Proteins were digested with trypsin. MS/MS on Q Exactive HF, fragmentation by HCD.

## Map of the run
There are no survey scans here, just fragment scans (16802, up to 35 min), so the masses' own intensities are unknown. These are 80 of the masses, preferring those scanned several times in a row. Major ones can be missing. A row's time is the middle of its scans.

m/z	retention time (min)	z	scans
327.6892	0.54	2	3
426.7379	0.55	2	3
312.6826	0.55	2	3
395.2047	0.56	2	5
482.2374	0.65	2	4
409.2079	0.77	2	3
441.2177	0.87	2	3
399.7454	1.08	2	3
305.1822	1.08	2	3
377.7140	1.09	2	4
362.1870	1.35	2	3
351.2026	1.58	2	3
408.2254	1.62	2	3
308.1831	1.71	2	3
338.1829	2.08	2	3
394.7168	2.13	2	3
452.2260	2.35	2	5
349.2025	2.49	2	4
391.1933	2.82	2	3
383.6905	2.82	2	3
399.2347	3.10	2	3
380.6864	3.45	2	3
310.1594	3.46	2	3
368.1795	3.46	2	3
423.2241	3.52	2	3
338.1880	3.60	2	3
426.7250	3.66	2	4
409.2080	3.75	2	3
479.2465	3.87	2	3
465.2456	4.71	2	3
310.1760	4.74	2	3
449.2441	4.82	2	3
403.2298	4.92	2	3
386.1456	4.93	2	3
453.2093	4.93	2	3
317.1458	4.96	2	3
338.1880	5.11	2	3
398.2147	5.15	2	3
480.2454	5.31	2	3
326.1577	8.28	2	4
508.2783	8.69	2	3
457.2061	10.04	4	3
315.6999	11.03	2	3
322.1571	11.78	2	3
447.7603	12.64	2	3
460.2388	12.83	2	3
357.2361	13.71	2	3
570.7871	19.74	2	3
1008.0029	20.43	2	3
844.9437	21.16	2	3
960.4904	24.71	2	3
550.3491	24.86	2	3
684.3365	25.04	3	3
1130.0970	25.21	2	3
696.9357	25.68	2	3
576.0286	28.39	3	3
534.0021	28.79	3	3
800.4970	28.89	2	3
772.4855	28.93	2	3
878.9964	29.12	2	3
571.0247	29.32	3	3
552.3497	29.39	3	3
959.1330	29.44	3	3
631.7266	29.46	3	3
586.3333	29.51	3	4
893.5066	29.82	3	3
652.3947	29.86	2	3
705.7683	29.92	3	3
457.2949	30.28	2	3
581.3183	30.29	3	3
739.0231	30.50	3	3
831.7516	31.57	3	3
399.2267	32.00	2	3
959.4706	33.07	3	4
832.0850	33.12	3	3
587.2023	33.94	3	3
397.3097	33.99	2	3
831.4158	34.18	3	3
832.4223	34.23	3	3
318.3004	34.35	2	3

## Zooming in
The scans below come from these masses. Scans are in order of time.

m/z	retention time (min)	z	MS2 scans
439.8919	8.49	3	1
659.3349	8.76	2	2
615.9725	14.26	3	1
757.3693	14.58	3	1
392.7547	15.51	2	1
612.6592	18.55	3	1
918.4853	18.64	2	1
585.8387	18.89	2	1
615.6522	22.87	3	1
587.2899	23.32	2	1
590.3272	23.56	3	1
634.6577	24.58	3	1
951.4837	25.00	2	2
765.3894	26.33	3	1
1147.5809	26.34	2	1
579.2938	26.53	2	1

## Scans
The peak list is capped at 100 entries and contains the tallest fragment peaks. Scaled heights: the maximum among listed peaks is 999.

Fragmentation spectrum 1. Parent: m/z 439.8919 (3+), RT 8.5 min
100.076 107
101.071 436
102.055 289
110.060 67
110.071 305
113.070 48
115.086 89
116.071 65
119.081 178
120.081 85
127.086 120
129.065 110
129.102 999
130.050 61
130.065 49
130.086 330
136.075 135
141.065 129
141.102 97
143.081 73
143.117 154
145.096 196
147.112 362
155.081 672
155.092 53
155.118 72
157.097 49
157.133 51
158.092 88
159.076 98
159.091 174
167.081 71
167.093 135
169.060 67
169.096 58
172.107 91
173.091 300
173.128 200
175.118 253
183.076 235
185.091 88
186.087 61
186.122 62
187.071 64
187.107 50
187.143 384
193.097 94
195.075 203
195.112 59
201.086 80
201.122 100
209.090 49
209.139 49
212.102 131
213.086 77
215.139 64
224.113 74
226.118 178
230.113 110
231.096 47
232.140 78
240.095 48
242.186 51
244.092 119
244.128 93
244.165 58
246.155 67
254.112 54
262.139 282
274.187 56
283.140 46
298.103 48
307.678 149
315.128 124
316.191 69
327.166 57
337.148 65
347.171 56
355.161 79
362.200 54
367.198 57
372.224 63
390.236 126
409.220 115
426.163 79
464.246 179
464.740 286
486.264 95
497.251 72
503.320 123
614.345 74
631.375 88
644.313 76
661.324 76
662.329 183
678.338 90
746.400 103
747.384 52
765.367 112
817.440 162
Proposed sequence: EAATQADQLKDK [0.99]
Explained peaks:
147.112,y1
262.139,y2
390.236,y3
503.320,y4
631.375,y5
316.191,y5^2
746.400,y6
817.440,y7
409.220,y7^2
201.086,b2
129.102,y1-H2O
130.086,y1-NH3
372.224,y3-H2O
187.107,y3-NH3^2
614.345,y5-NH3
307.678,y5-NH3^2
464.246,y8-H2O^2
464.740,y8-NH3^2
183.076,b2-H2O
254.112,b3-H2O
355.161,b4-H2O
102.055,a1
173.091,a2
244.128,a3
315.128,QAD internal
101.071,immonium Q

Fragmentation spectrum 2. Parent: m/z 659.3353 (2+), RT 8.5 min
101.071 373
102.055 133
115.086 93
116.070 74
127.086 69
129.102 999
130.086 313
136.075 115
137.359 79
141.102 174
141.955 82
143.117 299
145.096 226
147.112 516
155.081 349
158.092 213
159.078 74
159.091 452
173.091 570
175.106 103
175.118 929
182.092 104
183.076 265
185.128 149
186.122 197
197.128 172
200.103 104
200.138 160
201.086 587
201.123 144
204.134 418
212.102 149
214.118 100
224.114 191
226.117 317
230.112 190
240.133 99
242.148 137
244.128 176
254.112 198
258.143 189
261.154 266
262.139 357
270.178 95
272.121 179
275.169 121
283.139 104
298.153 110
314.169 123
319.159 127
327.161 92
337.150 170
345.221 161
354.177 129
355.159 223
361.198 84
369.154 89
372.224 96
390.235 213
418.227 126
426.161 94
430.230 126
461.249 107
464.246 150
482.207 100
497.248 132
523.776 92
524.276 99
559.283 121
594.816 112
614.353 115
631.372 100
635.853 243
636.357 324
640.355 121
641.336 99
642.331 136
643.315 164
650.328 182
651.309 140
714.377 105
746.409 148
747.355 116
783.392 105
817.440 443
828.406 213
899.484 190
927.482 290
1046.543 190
The same neutral mass as scan 1, in a different charge state and at about the same time. Shared peaks include that scan's b2, y1, y2, y3, y5, y6 and y7.
Proposed sequence: EAATQADQLKDK [0.99]
Explained peaks:
147.112,y1
262.139,y2
390.235,y3
631.372,y5
746.409,y6
817.440,y7
1046.543,y9
523.776,y9^2
594.816,y11^2
201.086,b2
272.121,b3
129.102,y1-H2O
130.086,y1-NH3
372.224,y3-H2O
614.353,y5-NH3
927.482,y8-H2O
464.246,y8-H2O^2
183.076,b2-H2O
254.112,b3-H2O
355.159,b4-H2O
102.055,a1
173.091,a2
244.128,a3
650.328,precursor-H2O^2
101.071,immonium Q
524.276,y9^2 iso1

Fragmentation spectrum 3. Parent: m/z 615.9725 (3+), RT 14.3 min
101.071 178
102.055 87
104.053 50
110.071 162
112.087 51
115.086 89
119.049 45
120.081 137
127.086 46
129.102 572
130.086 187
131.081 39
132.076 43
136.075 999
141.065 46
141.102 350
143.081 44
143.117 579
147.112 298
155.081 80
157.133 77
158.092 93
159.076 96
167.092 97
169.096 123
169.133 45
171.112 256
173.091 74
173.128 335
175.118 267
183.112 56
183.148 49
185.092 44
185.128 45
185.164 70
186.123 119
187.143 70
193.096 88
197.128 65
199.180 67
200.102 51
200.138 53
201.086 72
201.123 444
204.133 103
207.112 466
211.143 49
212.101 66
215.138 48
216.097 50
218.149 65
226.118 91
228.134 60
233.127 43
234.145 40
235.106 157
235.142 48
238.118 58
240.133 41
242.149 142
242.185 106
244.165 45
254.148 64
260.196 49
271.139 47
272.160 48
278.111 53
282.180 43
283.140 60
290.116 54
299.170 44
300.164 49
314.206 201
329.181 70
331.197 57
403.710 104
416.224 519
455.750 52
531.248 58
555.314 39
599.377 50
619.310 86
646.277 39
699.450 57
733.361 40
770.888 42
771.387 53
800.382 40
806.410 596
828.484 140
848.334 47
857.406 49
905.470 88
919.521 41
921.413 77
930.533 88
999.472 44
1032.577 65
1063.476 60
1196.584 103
Proposed sequence: AYAGVRPLVASDDDPSGR [0.90]
Explained peaks:
175.118,y1
416.224,y4
531.248,y5
646.277,y6
848.334,y8
770.888,y15^2
806.410,y16^2
235.106,b2
158.092,y1-NH3
200.102,y4-NH3^2
733.361,y14-H2O^2
207.112,a2
228.134,AGV internal
112.087,immonium R-NH3
136.075,immonium Y
771.387,y15^2 iso1

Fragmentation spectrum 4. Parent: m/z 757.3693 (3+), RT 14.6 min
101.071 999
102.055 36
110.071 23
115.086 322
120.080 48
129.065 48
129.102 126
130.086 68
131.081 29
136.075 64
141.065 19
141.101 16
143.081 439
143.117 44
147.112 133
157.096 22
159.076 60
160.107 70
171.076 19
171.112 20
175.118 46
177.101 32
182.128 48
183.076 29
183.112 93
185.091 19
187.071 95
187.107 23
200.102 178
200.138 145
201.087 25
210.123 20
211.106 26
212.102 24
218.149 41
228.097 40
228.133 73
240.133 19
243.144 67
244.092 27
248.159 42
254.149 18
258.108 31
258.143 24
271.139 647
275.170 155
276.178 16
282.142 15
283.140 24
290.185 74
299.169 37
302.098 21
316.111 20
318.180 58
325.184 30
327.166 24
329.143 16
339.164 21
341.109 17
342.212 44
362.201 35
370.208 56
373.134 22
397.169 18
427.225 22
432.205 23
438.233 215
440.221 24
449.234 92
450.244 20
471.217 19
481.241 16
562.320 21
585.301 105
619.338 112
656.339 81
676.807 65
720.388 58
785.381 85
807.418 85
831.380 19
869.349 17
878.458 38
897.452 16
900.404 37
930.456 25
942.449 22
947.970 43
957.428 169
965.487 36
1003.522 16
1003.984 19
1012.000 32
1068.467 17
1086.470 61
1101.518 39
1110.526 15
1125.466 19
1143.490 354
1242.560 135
Proposed sequence: (+57.02)-AAQTGYMPTIDVSASTGISNTK [0.45]; else AAQTGYMPTID(+57.02)VSASTGISNTK [0.05]
Explained peaks, taking the likeliest candidate:
147.112,y1
248.159,y2
362.201,y3
449.234,y4
562.320,y5
619.338,y6
720.388,y7
807.418,y8
878.458,y9
965.487,y10
129.065,b1
200.102,b2
129.102,y1-H2O
130.086,y1-NH3
432.205,y4-NH3
101.071,a1
240.133,VSA-H2O internal
258.143,VSA internal
136.075,immonium Y

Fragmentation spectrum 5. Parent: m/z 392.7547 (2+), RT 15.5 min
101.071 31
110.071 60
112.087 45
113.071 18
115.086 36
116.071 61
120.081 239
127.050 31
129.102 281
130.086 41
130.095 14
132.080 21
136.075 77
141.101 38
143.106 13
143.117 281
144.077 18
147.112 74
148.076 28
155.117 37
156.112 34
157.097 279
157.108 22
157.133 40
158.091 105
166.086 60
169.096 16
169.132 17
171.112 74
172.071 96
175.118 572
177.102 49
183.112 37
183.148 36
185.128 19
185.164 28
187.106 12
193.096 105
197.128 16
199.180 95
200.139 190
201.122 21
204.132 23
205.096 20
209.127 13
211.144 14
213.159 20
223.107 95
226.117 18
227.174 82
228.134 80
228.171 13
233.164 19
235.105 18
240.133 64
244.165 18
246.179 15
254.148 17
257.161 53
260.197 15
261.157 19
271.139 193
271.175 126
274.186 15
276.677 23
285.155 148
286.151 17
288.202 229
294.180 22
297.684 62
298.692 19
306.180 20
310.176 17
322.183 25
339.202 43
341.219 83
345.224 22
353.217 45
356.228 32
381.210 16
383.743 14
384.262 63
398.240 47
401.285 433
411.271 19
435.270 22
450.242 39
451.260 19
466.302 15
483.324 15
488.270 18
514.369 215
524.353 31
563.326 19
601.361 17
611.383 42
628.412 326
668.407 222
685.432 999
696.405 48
Proposed sequence: VGNILLR [0.99]
Explained peaks:
175.118,y1
288.202,y2
401.285,y3
514.369,y4
628.412,y5
685.432,y6
157.097,b2
271.139,b3
157.108,y1-H2O
158.091,y1-NH3
271.175,y2-NH3
384.262,y3-NH3
611.383,y5-NH3
668.407,y6-NH3
129.102,a2
144.077,GN-CO internal
172.071,GN internal
199.180,IL-CO internal
200.139,NI-CO internal
227.174,IL internal
228.134,NI internal
285.155,GNI internal
341.219,NIL internal
398.240,GNIL internal
112.087,immonium R-NH3

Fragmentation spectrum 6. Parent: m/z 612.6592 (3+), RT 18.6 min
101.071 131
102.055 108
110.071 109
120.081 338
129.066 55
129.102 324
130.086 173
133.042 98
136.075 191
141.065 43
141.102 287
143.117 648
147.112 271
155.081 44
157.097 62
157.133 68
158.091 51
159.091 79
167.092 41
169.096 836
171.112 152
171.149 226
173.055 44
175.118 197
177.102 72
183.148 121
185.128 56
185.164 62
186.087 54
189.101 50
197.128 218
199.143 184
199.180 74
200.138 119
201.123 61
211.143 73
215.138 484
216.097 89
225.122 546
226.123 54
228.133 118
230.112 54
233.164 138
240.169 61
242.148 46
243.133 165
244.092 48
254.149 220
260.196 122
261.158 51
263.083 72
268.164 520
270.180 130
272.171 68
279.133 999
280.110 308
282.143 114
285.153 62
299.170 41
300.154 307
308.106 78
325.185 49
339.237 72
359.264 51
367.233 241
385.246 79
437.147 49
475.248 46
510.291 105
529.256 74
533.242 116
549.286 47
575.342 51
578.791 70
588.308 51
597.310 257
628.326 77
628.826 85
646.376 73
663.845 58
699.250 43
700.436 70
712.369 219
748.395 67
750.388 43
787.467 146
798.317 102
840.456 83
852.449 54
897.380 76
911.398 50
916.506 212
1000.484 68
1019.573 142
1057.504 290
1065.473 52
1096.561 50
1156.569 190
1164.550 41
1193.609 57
Proposed sequence: ELGIPAVVGC(+57.02)GHATDVLK [0.99]
Explained peaks:
147.112,y1
260.196,y2
359.264,y3
575.342,y5
646.376,y6
840.456,y8
1000.484,y9
1057.504,y10
529.256,y10^2
1156.569,y11
578.791,y11^2
628.326,y12^2
663.845,y13^2
712.369,y14^2
243.133,b2
300.154,b3
510.291,b5
129.102,y1-H2O
130.086,y1-NH3
225.122,b2-H2O
282.143,b3-H2O
102.055,a1
215.138,a2
268.164,GIP internal
270.180,AVV internal
367.233,PAVV internal
110.071,immonium H
133.042,immonium C(cam)
628.826,y12^2 iso1

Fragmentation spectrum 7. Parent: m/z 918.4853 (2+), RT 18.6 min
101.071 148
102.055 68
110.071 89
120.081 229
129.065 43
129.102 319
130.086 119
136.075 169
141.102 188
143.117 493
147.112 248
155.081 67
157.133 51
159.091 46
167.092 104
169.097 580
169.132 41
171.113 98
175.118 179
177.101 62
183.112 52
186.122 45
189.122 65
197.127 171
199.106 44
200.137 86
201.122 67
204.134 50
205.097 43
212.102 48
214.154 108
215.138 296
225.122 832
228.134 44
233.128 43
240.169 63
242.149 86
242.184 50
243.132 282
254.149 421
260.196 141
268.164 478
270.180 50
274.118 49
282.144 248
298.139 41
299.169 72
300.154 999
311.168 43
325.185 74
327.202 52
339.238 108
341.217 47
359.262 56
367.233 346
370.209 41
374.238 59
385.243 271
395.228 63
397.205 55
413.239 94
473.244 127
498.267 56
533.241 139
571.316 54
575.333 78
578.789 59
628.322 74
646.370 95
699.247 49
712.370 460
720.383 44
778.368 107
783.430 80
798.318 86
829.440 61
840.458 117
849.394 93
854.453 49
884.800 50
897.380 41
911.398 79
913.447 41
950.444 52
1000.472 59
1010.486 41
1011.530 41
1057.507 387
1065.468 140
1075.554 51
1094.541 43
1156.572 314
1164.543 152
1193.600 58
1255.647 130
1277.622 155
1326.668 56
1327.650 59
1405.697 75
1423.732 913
The same neutral mass as scan 6, at another charge and at about the same time. Shared peaks include scan 6's y6, y8, y9, y10, y11, y11^2, y12^2 and y14^2.
Proposed sequence: ELGIPAVVGC(+57.02)GHATDVLK [0.99]
Explained peaks:
147.112,y1
260.196,y2
359.262,y3
575.333,y5
646.370,y6
783.430,y7
840.458,y8
1000.472,y9
1057.507,y10
1156.572,y11
578.789,y11^2
1255.647,y12
628.322,y12^2
1326.668,y13
1423.732,y14
712.370,y14^2
243.132,b2
300.154,b3
413.239,b4
129.102,y1-H2O
130.086,y1-NH3
242.184,y2-H2O
1405.697,y14-H2O
225.122,b2-H2O
282.144,b3-H2O
395.228,b4-H2O
102.055,a1
215.138,a2
385.243,a4
141.102,PA-CO internal
143.117,LG-CO internal
169.097,PA internal
171.113,LG internal
268.164,GIP internal
270.180,AVV internal
327.202,AVVG internal
367.233,PAVV internal
110.071,immonium H

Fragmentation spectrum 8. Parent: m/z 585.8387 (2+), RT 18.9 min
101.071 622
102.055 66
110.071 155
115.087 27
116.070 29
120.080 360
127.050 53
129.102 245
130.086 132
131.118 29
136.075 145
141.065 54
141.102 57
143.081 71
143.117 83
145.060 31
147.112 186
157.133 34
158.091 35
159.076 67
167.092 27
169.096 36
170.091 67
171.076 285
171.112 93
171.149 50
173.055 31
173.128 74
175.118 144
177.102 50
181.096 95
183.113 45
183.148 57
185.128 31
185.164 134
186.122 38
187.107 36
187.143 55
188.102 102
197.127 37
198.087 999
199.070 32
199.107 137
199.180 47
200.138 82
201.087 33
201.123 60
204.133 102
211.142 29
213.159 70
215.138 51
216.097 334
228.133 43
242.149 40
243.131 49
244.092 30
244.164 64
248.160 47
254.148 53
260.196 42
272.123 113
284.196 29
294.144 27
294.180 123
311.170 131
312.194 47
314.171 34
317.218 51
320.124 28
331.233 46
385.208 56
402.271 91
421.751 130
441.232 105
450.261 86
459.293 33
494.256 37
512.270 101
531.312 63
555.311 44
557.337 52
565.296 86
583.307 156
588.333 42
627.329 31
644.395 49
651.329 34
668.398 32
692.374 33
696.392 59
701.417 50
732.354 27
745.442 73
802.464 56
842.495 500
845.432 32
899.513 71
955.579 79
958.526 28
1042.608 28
Proposed sequence: no reliable match

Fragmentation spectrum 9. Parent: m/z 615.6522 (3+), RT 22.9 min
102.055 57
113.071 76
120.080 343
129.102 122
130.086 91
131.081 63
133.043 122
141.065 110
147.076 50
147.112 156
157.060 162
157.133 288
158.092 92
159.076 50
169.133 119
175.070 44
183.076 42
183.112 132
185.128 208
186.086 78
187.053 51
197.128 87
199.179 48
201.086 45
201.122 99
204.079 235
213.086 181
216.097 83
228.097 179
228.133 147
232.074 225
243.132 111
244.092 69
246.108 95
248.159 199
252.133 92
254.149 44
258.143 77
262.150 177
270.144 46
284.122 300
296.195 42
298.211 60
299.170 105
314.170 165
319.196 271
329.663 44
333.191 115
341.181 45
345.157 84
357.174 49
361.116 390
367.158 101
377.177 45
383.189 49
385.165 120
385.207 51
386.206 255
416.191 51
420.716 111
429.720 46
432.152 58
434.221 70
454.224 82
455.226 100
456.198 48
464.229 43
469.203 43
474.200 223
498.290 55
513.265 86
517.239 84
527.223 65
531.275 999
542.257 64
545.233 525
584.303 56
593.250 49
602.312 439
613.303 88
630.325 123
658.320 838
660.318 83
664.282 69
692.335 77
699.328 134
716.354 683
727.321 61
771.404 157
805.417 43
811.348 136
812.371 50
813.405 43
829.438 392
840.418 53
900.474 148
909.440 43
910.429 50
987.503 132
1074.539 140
Proposed sequence: C(+57.02)AELALLSSALNAPDATK [0.99]
Explained peaks:
147.112,y1
248.159,y2
319.196,y3
434.221,y4
531.275,y5
602.312,y6
716.354,y7
829.438,y8
900.474,y9
987.503,y10
1074.539,y11
232.074,b2
361.116,b3
474.200,b4
545.233,b5
658.320,b6
771.404,b7
129.102,y1-H2O
130.086,y1-NH3
513.265,y5-H2O
584.303,y6-H2O
699.328,y7-NH3
527.223,b5-H2O
840.418,b8-H2O
133.043,a1
204.079,a2
517.239,a5
630.325,a6
131.081,SA-CO internal
141.065,SA-H2O internal
147.076,SS-CO internal
157.060,SS-H2O internal
157.133,LA-CO internal
158.092,NA-CO internal
159.076,SA internal
175.070,SS internal
183.076,AE-H2O internal
183.112,LS-H2O internal
185.128,LA internal
186.086,NA internal
201.086,AE internal
201.122,LS internal
213.086,PD internal
228.097,SSA-H2O internal
228.133,LN internal
243.132,EL internal
246.108,SSA internal
284.122,APD internal
298.211,LAL internal
299.170,ALN internal
314.170,AEL internal
385.207,AELA internal
102.055,immonium E

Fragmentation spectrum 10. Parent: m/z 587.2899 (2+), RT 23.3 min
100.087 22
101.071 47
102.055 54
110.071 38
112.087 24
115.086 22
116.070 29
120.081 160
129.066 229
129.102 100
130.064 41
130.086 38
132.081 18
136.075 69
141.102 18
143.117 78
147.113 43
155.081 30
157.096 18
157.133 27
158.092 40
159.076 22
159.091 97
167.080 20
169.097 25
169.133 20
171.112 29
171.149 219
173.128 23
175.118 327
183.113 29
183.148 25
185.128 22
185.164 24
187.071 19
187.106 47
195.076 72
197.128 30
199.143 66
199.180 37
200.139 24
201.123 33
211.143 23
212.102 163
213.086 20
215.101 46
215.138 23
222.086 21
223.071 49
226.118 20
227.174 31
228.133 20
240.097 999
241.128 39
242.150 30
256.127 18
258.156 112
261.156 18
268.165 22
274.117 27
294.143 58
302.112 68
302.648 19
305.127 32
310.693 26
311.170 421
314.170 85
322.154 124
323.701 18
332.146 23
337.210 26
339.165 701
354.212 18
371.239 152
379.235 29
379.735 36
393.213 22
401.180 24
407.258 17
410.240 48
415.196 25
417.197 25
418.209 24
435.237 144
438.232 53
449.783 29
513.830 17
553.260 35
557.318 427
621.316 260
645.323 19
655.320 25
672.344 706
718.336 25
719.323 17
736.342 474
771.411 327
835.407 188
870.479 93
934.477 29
Proposed sequence: (-17.03)-QQVVDWLM(+15.99)R [0.99]
Explained peaks:
175.118,y1
322.154,y2
435.237,y3
621.316,y4
736.342,y5
835.407,y6
418.209,y6^2
934.477,y7
240.097,b2
339.165,b3
438.232,b4
553.260,b5
158.092,y1-NH3
258.156,y2-CH4SO
305.127,y2-NH3
371.239,y3-CH4SO
557.318,y4-CH4SO
302.648,y4-NH3^2
672.344,y5-CH4SO
718.336,y5-H2O
771.411,y6-CH4SO
870.479,y7-CH4SO
222.086,b2-H2O
223.071,b2-NH3
212.102,a2
311.170,a3
410.240,a4
171.149,VV-CO internal
187.106,VD-CO internal
199.143,VV internal
200.139,QV-CO internal
215.101,VD internal
228.133,QV internal
274.117,DW-CO internal
302.112,DW internal
314.170,VVD internal
401.180,VDW internal
415.196,DWL internal
101.071,immonium Q
112.087,immonium R-NH3
159.091,immonium W

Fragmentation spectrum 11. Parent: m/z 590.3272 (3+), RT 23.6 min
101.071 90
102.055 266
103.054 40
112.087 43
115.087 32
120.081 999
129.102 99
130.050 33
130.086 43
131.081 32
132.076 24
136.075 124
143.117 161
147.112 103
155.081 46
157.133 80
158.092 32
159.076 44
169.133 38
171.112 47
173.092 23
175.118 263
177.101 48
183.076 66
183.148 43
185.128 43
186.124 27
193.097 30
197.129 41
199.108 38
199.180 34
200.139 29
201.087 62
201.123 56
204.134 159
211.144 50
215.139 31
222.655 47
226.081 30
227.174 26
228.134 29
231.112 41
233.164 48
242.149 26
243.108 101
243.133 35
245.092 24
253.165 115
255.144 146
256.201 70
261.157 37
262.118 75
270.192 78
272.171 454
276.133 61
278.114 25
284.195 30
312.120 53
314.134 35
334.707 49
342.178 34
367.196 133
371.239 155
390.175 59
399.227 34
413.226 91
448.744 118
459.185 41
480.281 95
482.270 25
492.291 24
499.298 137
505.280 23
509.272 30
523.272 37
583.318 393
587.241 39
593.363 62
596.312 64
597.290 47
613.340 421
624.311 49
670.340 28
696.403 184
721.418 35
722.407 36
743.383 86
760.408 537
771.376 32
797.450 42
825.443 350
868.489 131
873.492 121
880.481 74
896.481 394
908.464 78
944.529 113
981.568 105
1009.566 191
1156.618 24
Proposed sequence: LRPTDIEALFNQVPR [0.99]
Explained peaks:
175.118,y1
272.171,y2
371.239,y3
186.124,y3^2
499.298,y4
613.340,y5
760.408,y6
873.492,y7
944.529,y8
270.192,b2
583.318,b5
696.403,b6
825.443,b7
413.226,b7^2
896.481,b8
448.744,b8^2
1009.566,b9
158.092,y1-NH3
255.144,y2-NH3
482.270,y4-NH3
596.312,y5-NH3
743.383,y6-NH3
253.165,b2-NH3
797.450,a7
868.489,a8
981.568,a9
157.133,AL-CO internal
169.133,VP-CO internal
171.112,PT-CO internal
173.092,EA-CO internal
183.076,EA-H2O internal
185.128,AL internal
197.129,VP internal
199.108,PT internal
200.139,QV-CO internal
201.087,EA internal
215.139,IE-CO internal
228.134,QV internal
233.164,LF-CO internal
243.108,NQ internal
243.133,IE internal
261.157,LF internal
262.118,FN internal
314.134,PTD internal
342.178,NQV internal
390.175,FNQ internal
101.071,immonium Q
102.055,immonium E
112.087,immonium R-NH3
120.081,immonium F

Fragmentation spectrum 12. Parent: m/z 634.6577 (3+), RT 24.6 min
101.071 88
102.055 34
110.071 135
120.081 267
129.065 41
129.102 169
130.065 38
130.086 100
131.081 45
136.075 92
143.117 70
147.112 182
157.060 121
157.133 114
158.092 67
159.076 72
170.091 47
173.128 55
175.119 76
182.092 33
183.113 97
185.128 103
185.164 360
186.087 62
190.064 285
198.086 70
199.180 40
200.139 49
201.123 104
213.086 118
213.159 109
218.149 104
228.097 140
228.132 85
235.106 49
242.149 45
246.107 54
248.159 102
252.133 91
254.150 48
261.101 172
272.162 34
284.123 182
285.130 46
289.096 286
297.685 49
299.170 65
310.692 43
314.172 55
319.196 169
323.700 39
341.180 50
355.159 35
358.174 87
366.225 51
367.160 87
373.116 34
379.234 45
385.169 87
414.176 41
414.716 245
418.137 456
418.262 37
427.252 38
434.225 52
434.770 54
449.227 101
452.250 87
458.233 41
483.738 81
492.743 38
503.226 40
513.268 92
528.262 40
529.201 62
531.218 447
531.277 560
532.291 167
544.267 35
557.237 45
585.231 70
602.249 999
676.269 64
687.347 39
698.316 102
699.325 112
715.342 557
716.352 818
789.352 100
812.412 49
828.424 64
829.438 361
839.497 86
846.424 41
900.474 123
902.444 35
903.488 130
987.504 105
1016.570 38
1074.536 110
Against scan 9, the neutral mass is about 57.02 Da heavier. The peaks in common include scan 9's y3, y4, y5, y7, y8, y9, y10 and y11. Moved by the same mass: that scan's b2 to 289.096, b3 to 418.137, b4 to 531.218, b6 to 715.342, b7 to 828.424.
Proposed sequence: (+57.02)-C(+57.02)AELALLSSALNAPDATK [0.70]
Explained peaks:
147.112,y1
248.159,y2
319.196,y3
434.225,y4
531.277,y5
716.352,y7
829.438,y8
900.474,y9
987.504,y10
1074.536,y11
289.096,b2
418.137,b3
531.218,b4
715.342,b6
828.424,b7
129.102,y1-H2O
130.086,y1-NH3
513.268,y5-H2O
699.325,y7-NH3
812.412,y8-NH3
190.064,a1
261.101,a2
503.226,a4
687.347,a6
131.081,SA-CO internal
157.133,LA-CO internal
158.092,NA-CO internal
159.076,SA internal
173.128,LS-CO internal
183.113,LS-H2O internal
185.128,LA internal
186.087,NA internal
200.139,LN-CO internal
201.123,LS internal
213.086,PD internal
228.097,SSA-H2O internal
228.132,LN internal
246.107,SSA internal
284.123,APD internal
299.170,ALN internal
314.172,AEL internal
355.159,APDA internal
385.169,PDAT internal
427.252,ELAL internal
102.055,immonium E

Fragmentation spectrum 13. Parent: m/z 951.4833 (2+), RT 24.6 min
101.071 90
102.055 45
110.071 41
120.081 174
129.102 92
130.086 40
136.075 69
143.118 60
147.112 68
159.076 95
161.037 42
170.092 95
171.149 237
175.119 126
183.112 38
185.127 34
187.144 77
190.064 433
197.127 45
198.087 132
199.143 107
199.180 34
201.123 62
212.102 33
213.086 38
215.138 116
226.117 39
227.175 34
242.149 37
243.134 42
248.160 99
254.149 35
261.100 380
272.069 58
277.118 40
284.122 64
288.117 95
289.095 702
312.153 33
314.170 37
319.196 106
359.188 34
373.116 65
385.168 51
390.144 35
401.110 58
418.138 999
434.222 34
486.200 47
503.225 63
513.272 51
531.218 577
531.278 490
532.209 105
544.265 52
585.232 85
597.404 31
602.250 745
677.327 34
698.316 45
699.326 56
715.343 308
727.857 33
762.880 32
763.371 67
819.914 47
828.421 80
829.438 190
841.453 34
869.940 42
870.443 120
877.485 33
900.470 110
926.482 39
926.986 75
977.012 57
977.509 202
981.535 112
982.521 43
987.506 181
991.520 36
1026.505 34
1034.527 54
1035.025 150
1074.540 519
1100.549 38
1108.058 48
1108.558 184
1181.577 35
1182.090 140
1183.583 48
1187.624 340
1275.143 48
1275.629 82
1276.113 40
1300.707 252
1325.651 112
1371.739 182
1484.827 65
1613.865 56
Against scan 9, the neutral mass is about 57.02 Da heavier. The peaks in common include that scan's y2, y3, y4, y5, y8, y9, y10 and y11. Shifted by that mass: that scan's b2 to 289.095, b3 to 418.138, b4 to 531.218, b5 to 602.250, b6 to 715.343.
Proposed sequence: (+57.02)-C(+57.02)AELALLSSALNAPDATK [0.65]
Explained peaks:
147.112,y1
248.160,y2
319.196,y3
434.222,y4
531.278,y5
829.438,y8
900.470,y9
987.506,y10
1074.540,y11
1187.624,y12
1300.707,y13
1371.739,y14
1484.827,y15
1613.865,y16
289.095,b2
418.138,b3
531.218,b4
602.250,b5
715.343,b6
828.421,b7
129.102,y1-H2O
130.086,y1-NH3
699.326,y7-NH3
190.064,a1
261.100,a2
390.144,a3
503.225,a4
159.076,SA internal
183.112,LS-H2O internal
185.127,LA internal
199.180,LL-CO internal
201.123,LS internal
213.086,PD internal
215.138,EL-CO internal
227.175,LL internal
243.134,EL internal
284.122,APD internal
288.117,DAT internal
314.170,AEL internal
359.188,LSSA internal
385.168,PDAT internal
102.055,immonium E

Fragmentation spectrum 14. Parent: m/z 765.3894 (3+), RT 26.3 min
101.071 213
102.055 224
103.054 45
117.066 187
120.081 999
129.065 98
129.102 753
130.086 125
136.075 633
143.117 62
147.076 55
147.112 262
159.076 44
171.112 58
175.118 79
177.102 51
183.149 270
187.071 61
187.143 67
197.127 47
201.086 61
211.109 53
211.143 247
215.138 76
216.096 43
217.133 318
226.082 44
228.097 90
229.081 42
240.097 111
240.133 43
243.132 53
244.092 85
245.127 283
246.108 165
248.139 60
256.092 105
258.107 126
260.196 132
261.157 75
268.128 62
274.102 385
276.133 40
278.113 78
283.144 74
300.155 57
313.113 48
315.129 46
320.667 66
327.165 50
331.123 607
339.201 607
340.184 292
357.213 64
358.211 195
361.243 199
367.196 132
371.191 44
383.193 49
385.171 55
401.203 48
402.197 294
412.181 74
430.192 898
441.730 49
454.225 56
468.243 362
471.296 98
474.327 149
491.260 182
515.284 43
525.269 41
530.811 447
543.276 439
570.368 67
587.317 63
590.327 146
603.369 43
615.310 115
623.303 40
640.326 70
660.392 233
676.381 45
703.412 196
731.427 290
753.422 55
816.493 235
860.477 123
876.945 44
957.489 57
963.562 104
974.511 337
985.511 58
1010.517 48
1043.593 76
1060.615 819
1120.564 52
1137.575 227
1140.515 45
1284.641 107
Proposed sequence: (+57.02)-SEGVIPLEQFYNEAGELTIK [0.70]
Explained peaks:
147.112,y1
260.196,y2
361.243,y3
474.327,y4
603.369,y5
660.392,y6
731.427,y7
860.477,y8
974.511,y9
1137.575,y10
1284.641,y11
274.102,b2
331.123,b3
430.192,b4
543.276,b5
640.326,b6
1010.517,b9
129.102,y1-H2O
130.086,y1-NH3
357.213,y7-H2O^2
957.489,y9-NH3
256.092,b2-H2O
313.113,b3-H2O
412.181,b4-H2O
525.269,b5-H2O
117.066,a1
246.108,a2
402.197,a4
515.284,a5
129.065,AG internal
159.076,EG-CO internal
183.149,IP-CO internal
187.071,EG internal
187.143,LT-CO internal
197.127,LT-H2O internal
201.086,EA internal
211.143,IP internal
215.138,LT internal
216.096,NE-CO internal
226.082,NE-H2O internal
240.097,EQ-H2O internal
243.132,LE internal
244.092,NE internal
248.139,QF-CO internal
258.107,EQ internal
276.133,QF internal
278.113,YN internal
300.155,GEL internal
315.129,NEA internal
340.184,PLE internal
371.191,LEQ internal
401.203,GELT internal
468.243,PLEQ internal
615.310,PLEQF internal
101.071,immonium Q
102.055,immonium E
120.081,immonium F
136.075,immonium Y

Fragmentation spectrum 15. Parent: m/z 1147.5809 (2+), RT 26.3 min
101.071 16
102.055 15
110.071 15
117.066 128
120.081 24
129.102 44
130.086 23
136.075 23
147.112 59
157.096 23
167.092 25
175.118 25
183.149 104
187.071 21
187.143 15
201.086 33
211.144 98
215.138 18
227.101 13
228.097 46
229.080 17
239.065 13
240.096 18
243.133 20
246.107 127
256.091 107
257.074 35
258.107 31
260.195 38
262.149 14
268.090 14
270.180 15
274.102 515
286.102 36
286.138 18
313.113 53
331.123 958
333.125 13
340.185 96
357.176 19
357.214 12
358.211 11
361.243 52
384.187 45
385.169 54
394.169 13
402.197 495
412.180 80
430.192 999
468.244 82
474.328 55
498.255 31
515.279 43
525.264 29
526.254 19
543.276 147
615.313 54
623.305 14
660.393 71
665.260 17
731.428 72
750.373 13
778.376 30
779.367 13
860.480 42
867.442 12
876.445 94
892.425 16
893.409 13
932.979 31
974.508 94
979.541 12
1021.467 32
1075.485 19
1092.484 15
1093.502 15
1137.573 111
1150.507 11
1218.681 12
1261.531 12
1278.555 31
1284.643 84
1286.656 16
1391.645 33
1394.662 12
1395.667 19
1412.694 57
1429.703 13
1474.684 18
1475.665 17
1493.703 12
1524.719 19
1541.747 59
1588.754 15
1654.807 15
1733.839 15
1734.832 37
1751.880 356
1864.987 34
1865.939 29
Proposed sequence: (+57.02)-SEGVIPLEQFYNEAGELTIK [0.50]; else SE(+57.02)GVIPLEQFYNEAGELTIK [0.20]
Explained peaks, taking the likeliest candidate:
147.112,y1
260.195,y2
361.243,y3
474.328,y4
660.393,y6
731.428,y7
860.480,y8
974.508,y9
1137.573,y10
1284.643,y11
1412.694,y12
1541.747,y13
1654.807,y14
1751.880,y15
876.445,y15^2
932.979,y16^2
274.102,b2
331.123,b3
430.192,b4
543.276,b5
129.102,y1-H2O
130.086,y1-NH3
1395.667,y12-NH3
1524.719,y13-NH3
1734.832,y15-NH3
867.442,y15-H2O^2
256.091,b2-H2O
313.113,b3-H2O
412.180,b4-H2O
525.264,b5-H2O
117.066,a1
246.107,a2
402.197,a4
515.279,a5
157.096,GV internal
183.149,IP-CO internal
187.071,EG internal
187.143,LT-CO internal
201.086,EA internal
211.144,IP internal
215.138,LT internal
240.096,EQ-H2O internal
243.133,LE internal
258.107,EQ internal
270.180,GVI internal
286.138,EGV internal
340.185,PLE internal
468.244,PLEQ internal
615.313,PLEQF internal
778.376,PLEQFY internal
101.071,immonium Q
102.055,immonium E
120.081,immonium F
136.075,immonium Y

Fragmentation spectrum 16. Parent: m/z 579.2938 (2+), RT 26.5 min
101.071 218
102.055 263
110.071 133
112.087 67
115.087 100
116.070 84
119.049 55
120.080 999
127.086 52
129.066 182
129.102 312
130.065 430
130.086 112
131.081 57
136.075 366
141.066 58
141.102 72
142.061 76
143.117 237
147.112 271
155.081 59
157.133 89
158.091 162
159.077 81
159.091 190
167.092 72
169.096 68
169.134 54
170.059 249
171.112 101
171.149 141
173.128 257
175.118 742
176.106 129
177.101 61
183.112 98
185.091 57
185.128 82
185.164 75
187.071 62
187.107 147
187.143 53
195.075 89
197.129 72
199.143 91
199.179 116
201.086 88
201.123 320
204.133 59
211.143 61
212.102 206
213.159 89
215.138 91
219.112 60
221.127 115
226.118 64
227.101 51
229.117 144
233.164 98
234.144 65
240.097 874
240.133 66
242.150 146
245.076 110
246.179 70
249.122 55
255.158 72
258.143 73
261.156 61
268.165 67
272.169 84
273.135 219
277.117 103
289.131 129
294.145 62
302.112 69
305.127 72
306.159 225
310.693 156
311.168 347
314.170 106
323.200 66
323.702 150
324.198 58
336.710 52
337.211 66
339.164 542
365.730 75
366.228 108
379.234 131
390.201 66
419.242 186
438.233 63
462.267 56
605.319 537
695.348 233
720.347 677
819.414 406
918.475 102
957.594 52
Against scan 10, this peptide measures about 15.99 Da lighter. The peaks in common include that scan's b2, b3, b4 and y1. Shifted by that mass: scan 10's y2 to 306.159, y3 to 419.242, y4 to 605.319, y5 to 720.347, y6 to 819.414.
Proposed sequence: (-17.03)-QQVVDWLMR [0.99]
Explained peaks:
175.118,y1
306.159,y2
419.242,y3
605.319,y4
720.347,y5
819.414,y6
918.475,y7
240.097,b2
339.164,b3
438.233,b4
158.091,y1-NH3
289.131,y2-NH3
212.102,a2
311.168,a3
314.170,VVD internal
101.071,immonium Q
112.087,immonium R-NH3
159.091,immonium W

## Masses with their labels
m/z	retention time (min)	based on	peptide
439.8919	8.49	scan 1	EAATQADQLKDK
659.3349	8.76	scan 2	EAATQADQLKDK
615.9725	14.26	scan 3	AYAGVRPLVASDDDPSGR
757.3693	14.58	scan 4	(+57.02)-AAQTGYMPTIDVSASTGISNTK (only a guess)
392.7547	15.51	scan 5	VGNILLR
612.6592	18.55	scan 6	ELGIPAVVGC(+57.02)GHATDVLK
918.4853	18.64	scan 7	ELGIPAVVGC(+57.02)GHATDVLK
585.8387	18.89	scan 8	no label
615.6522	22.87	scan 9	C(+57.02)AELALLSSALNAPDATK
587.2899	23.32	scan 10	(-17.03)-QQVVDWLM(+15.99)R
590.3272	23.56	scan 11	LRPTDIEALFNQVPR
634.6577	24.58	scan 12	(+57.02)-C(+57.02)AELALLSSALNAPDATK (uncertain)
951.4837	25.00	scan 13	(+57.02)-C(+57.02)AELALLSSALNAPDATK (uncertain)
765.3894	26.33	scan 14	(+57.02)-SEGVIPLEQFYNEAGELTIK (uncertain)
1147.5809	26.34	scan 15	(+57.02)-SEGVIPLEQFYNEAGELTIK (uncertain)
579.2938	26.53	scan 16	(-17.03)-QQVVDWLMR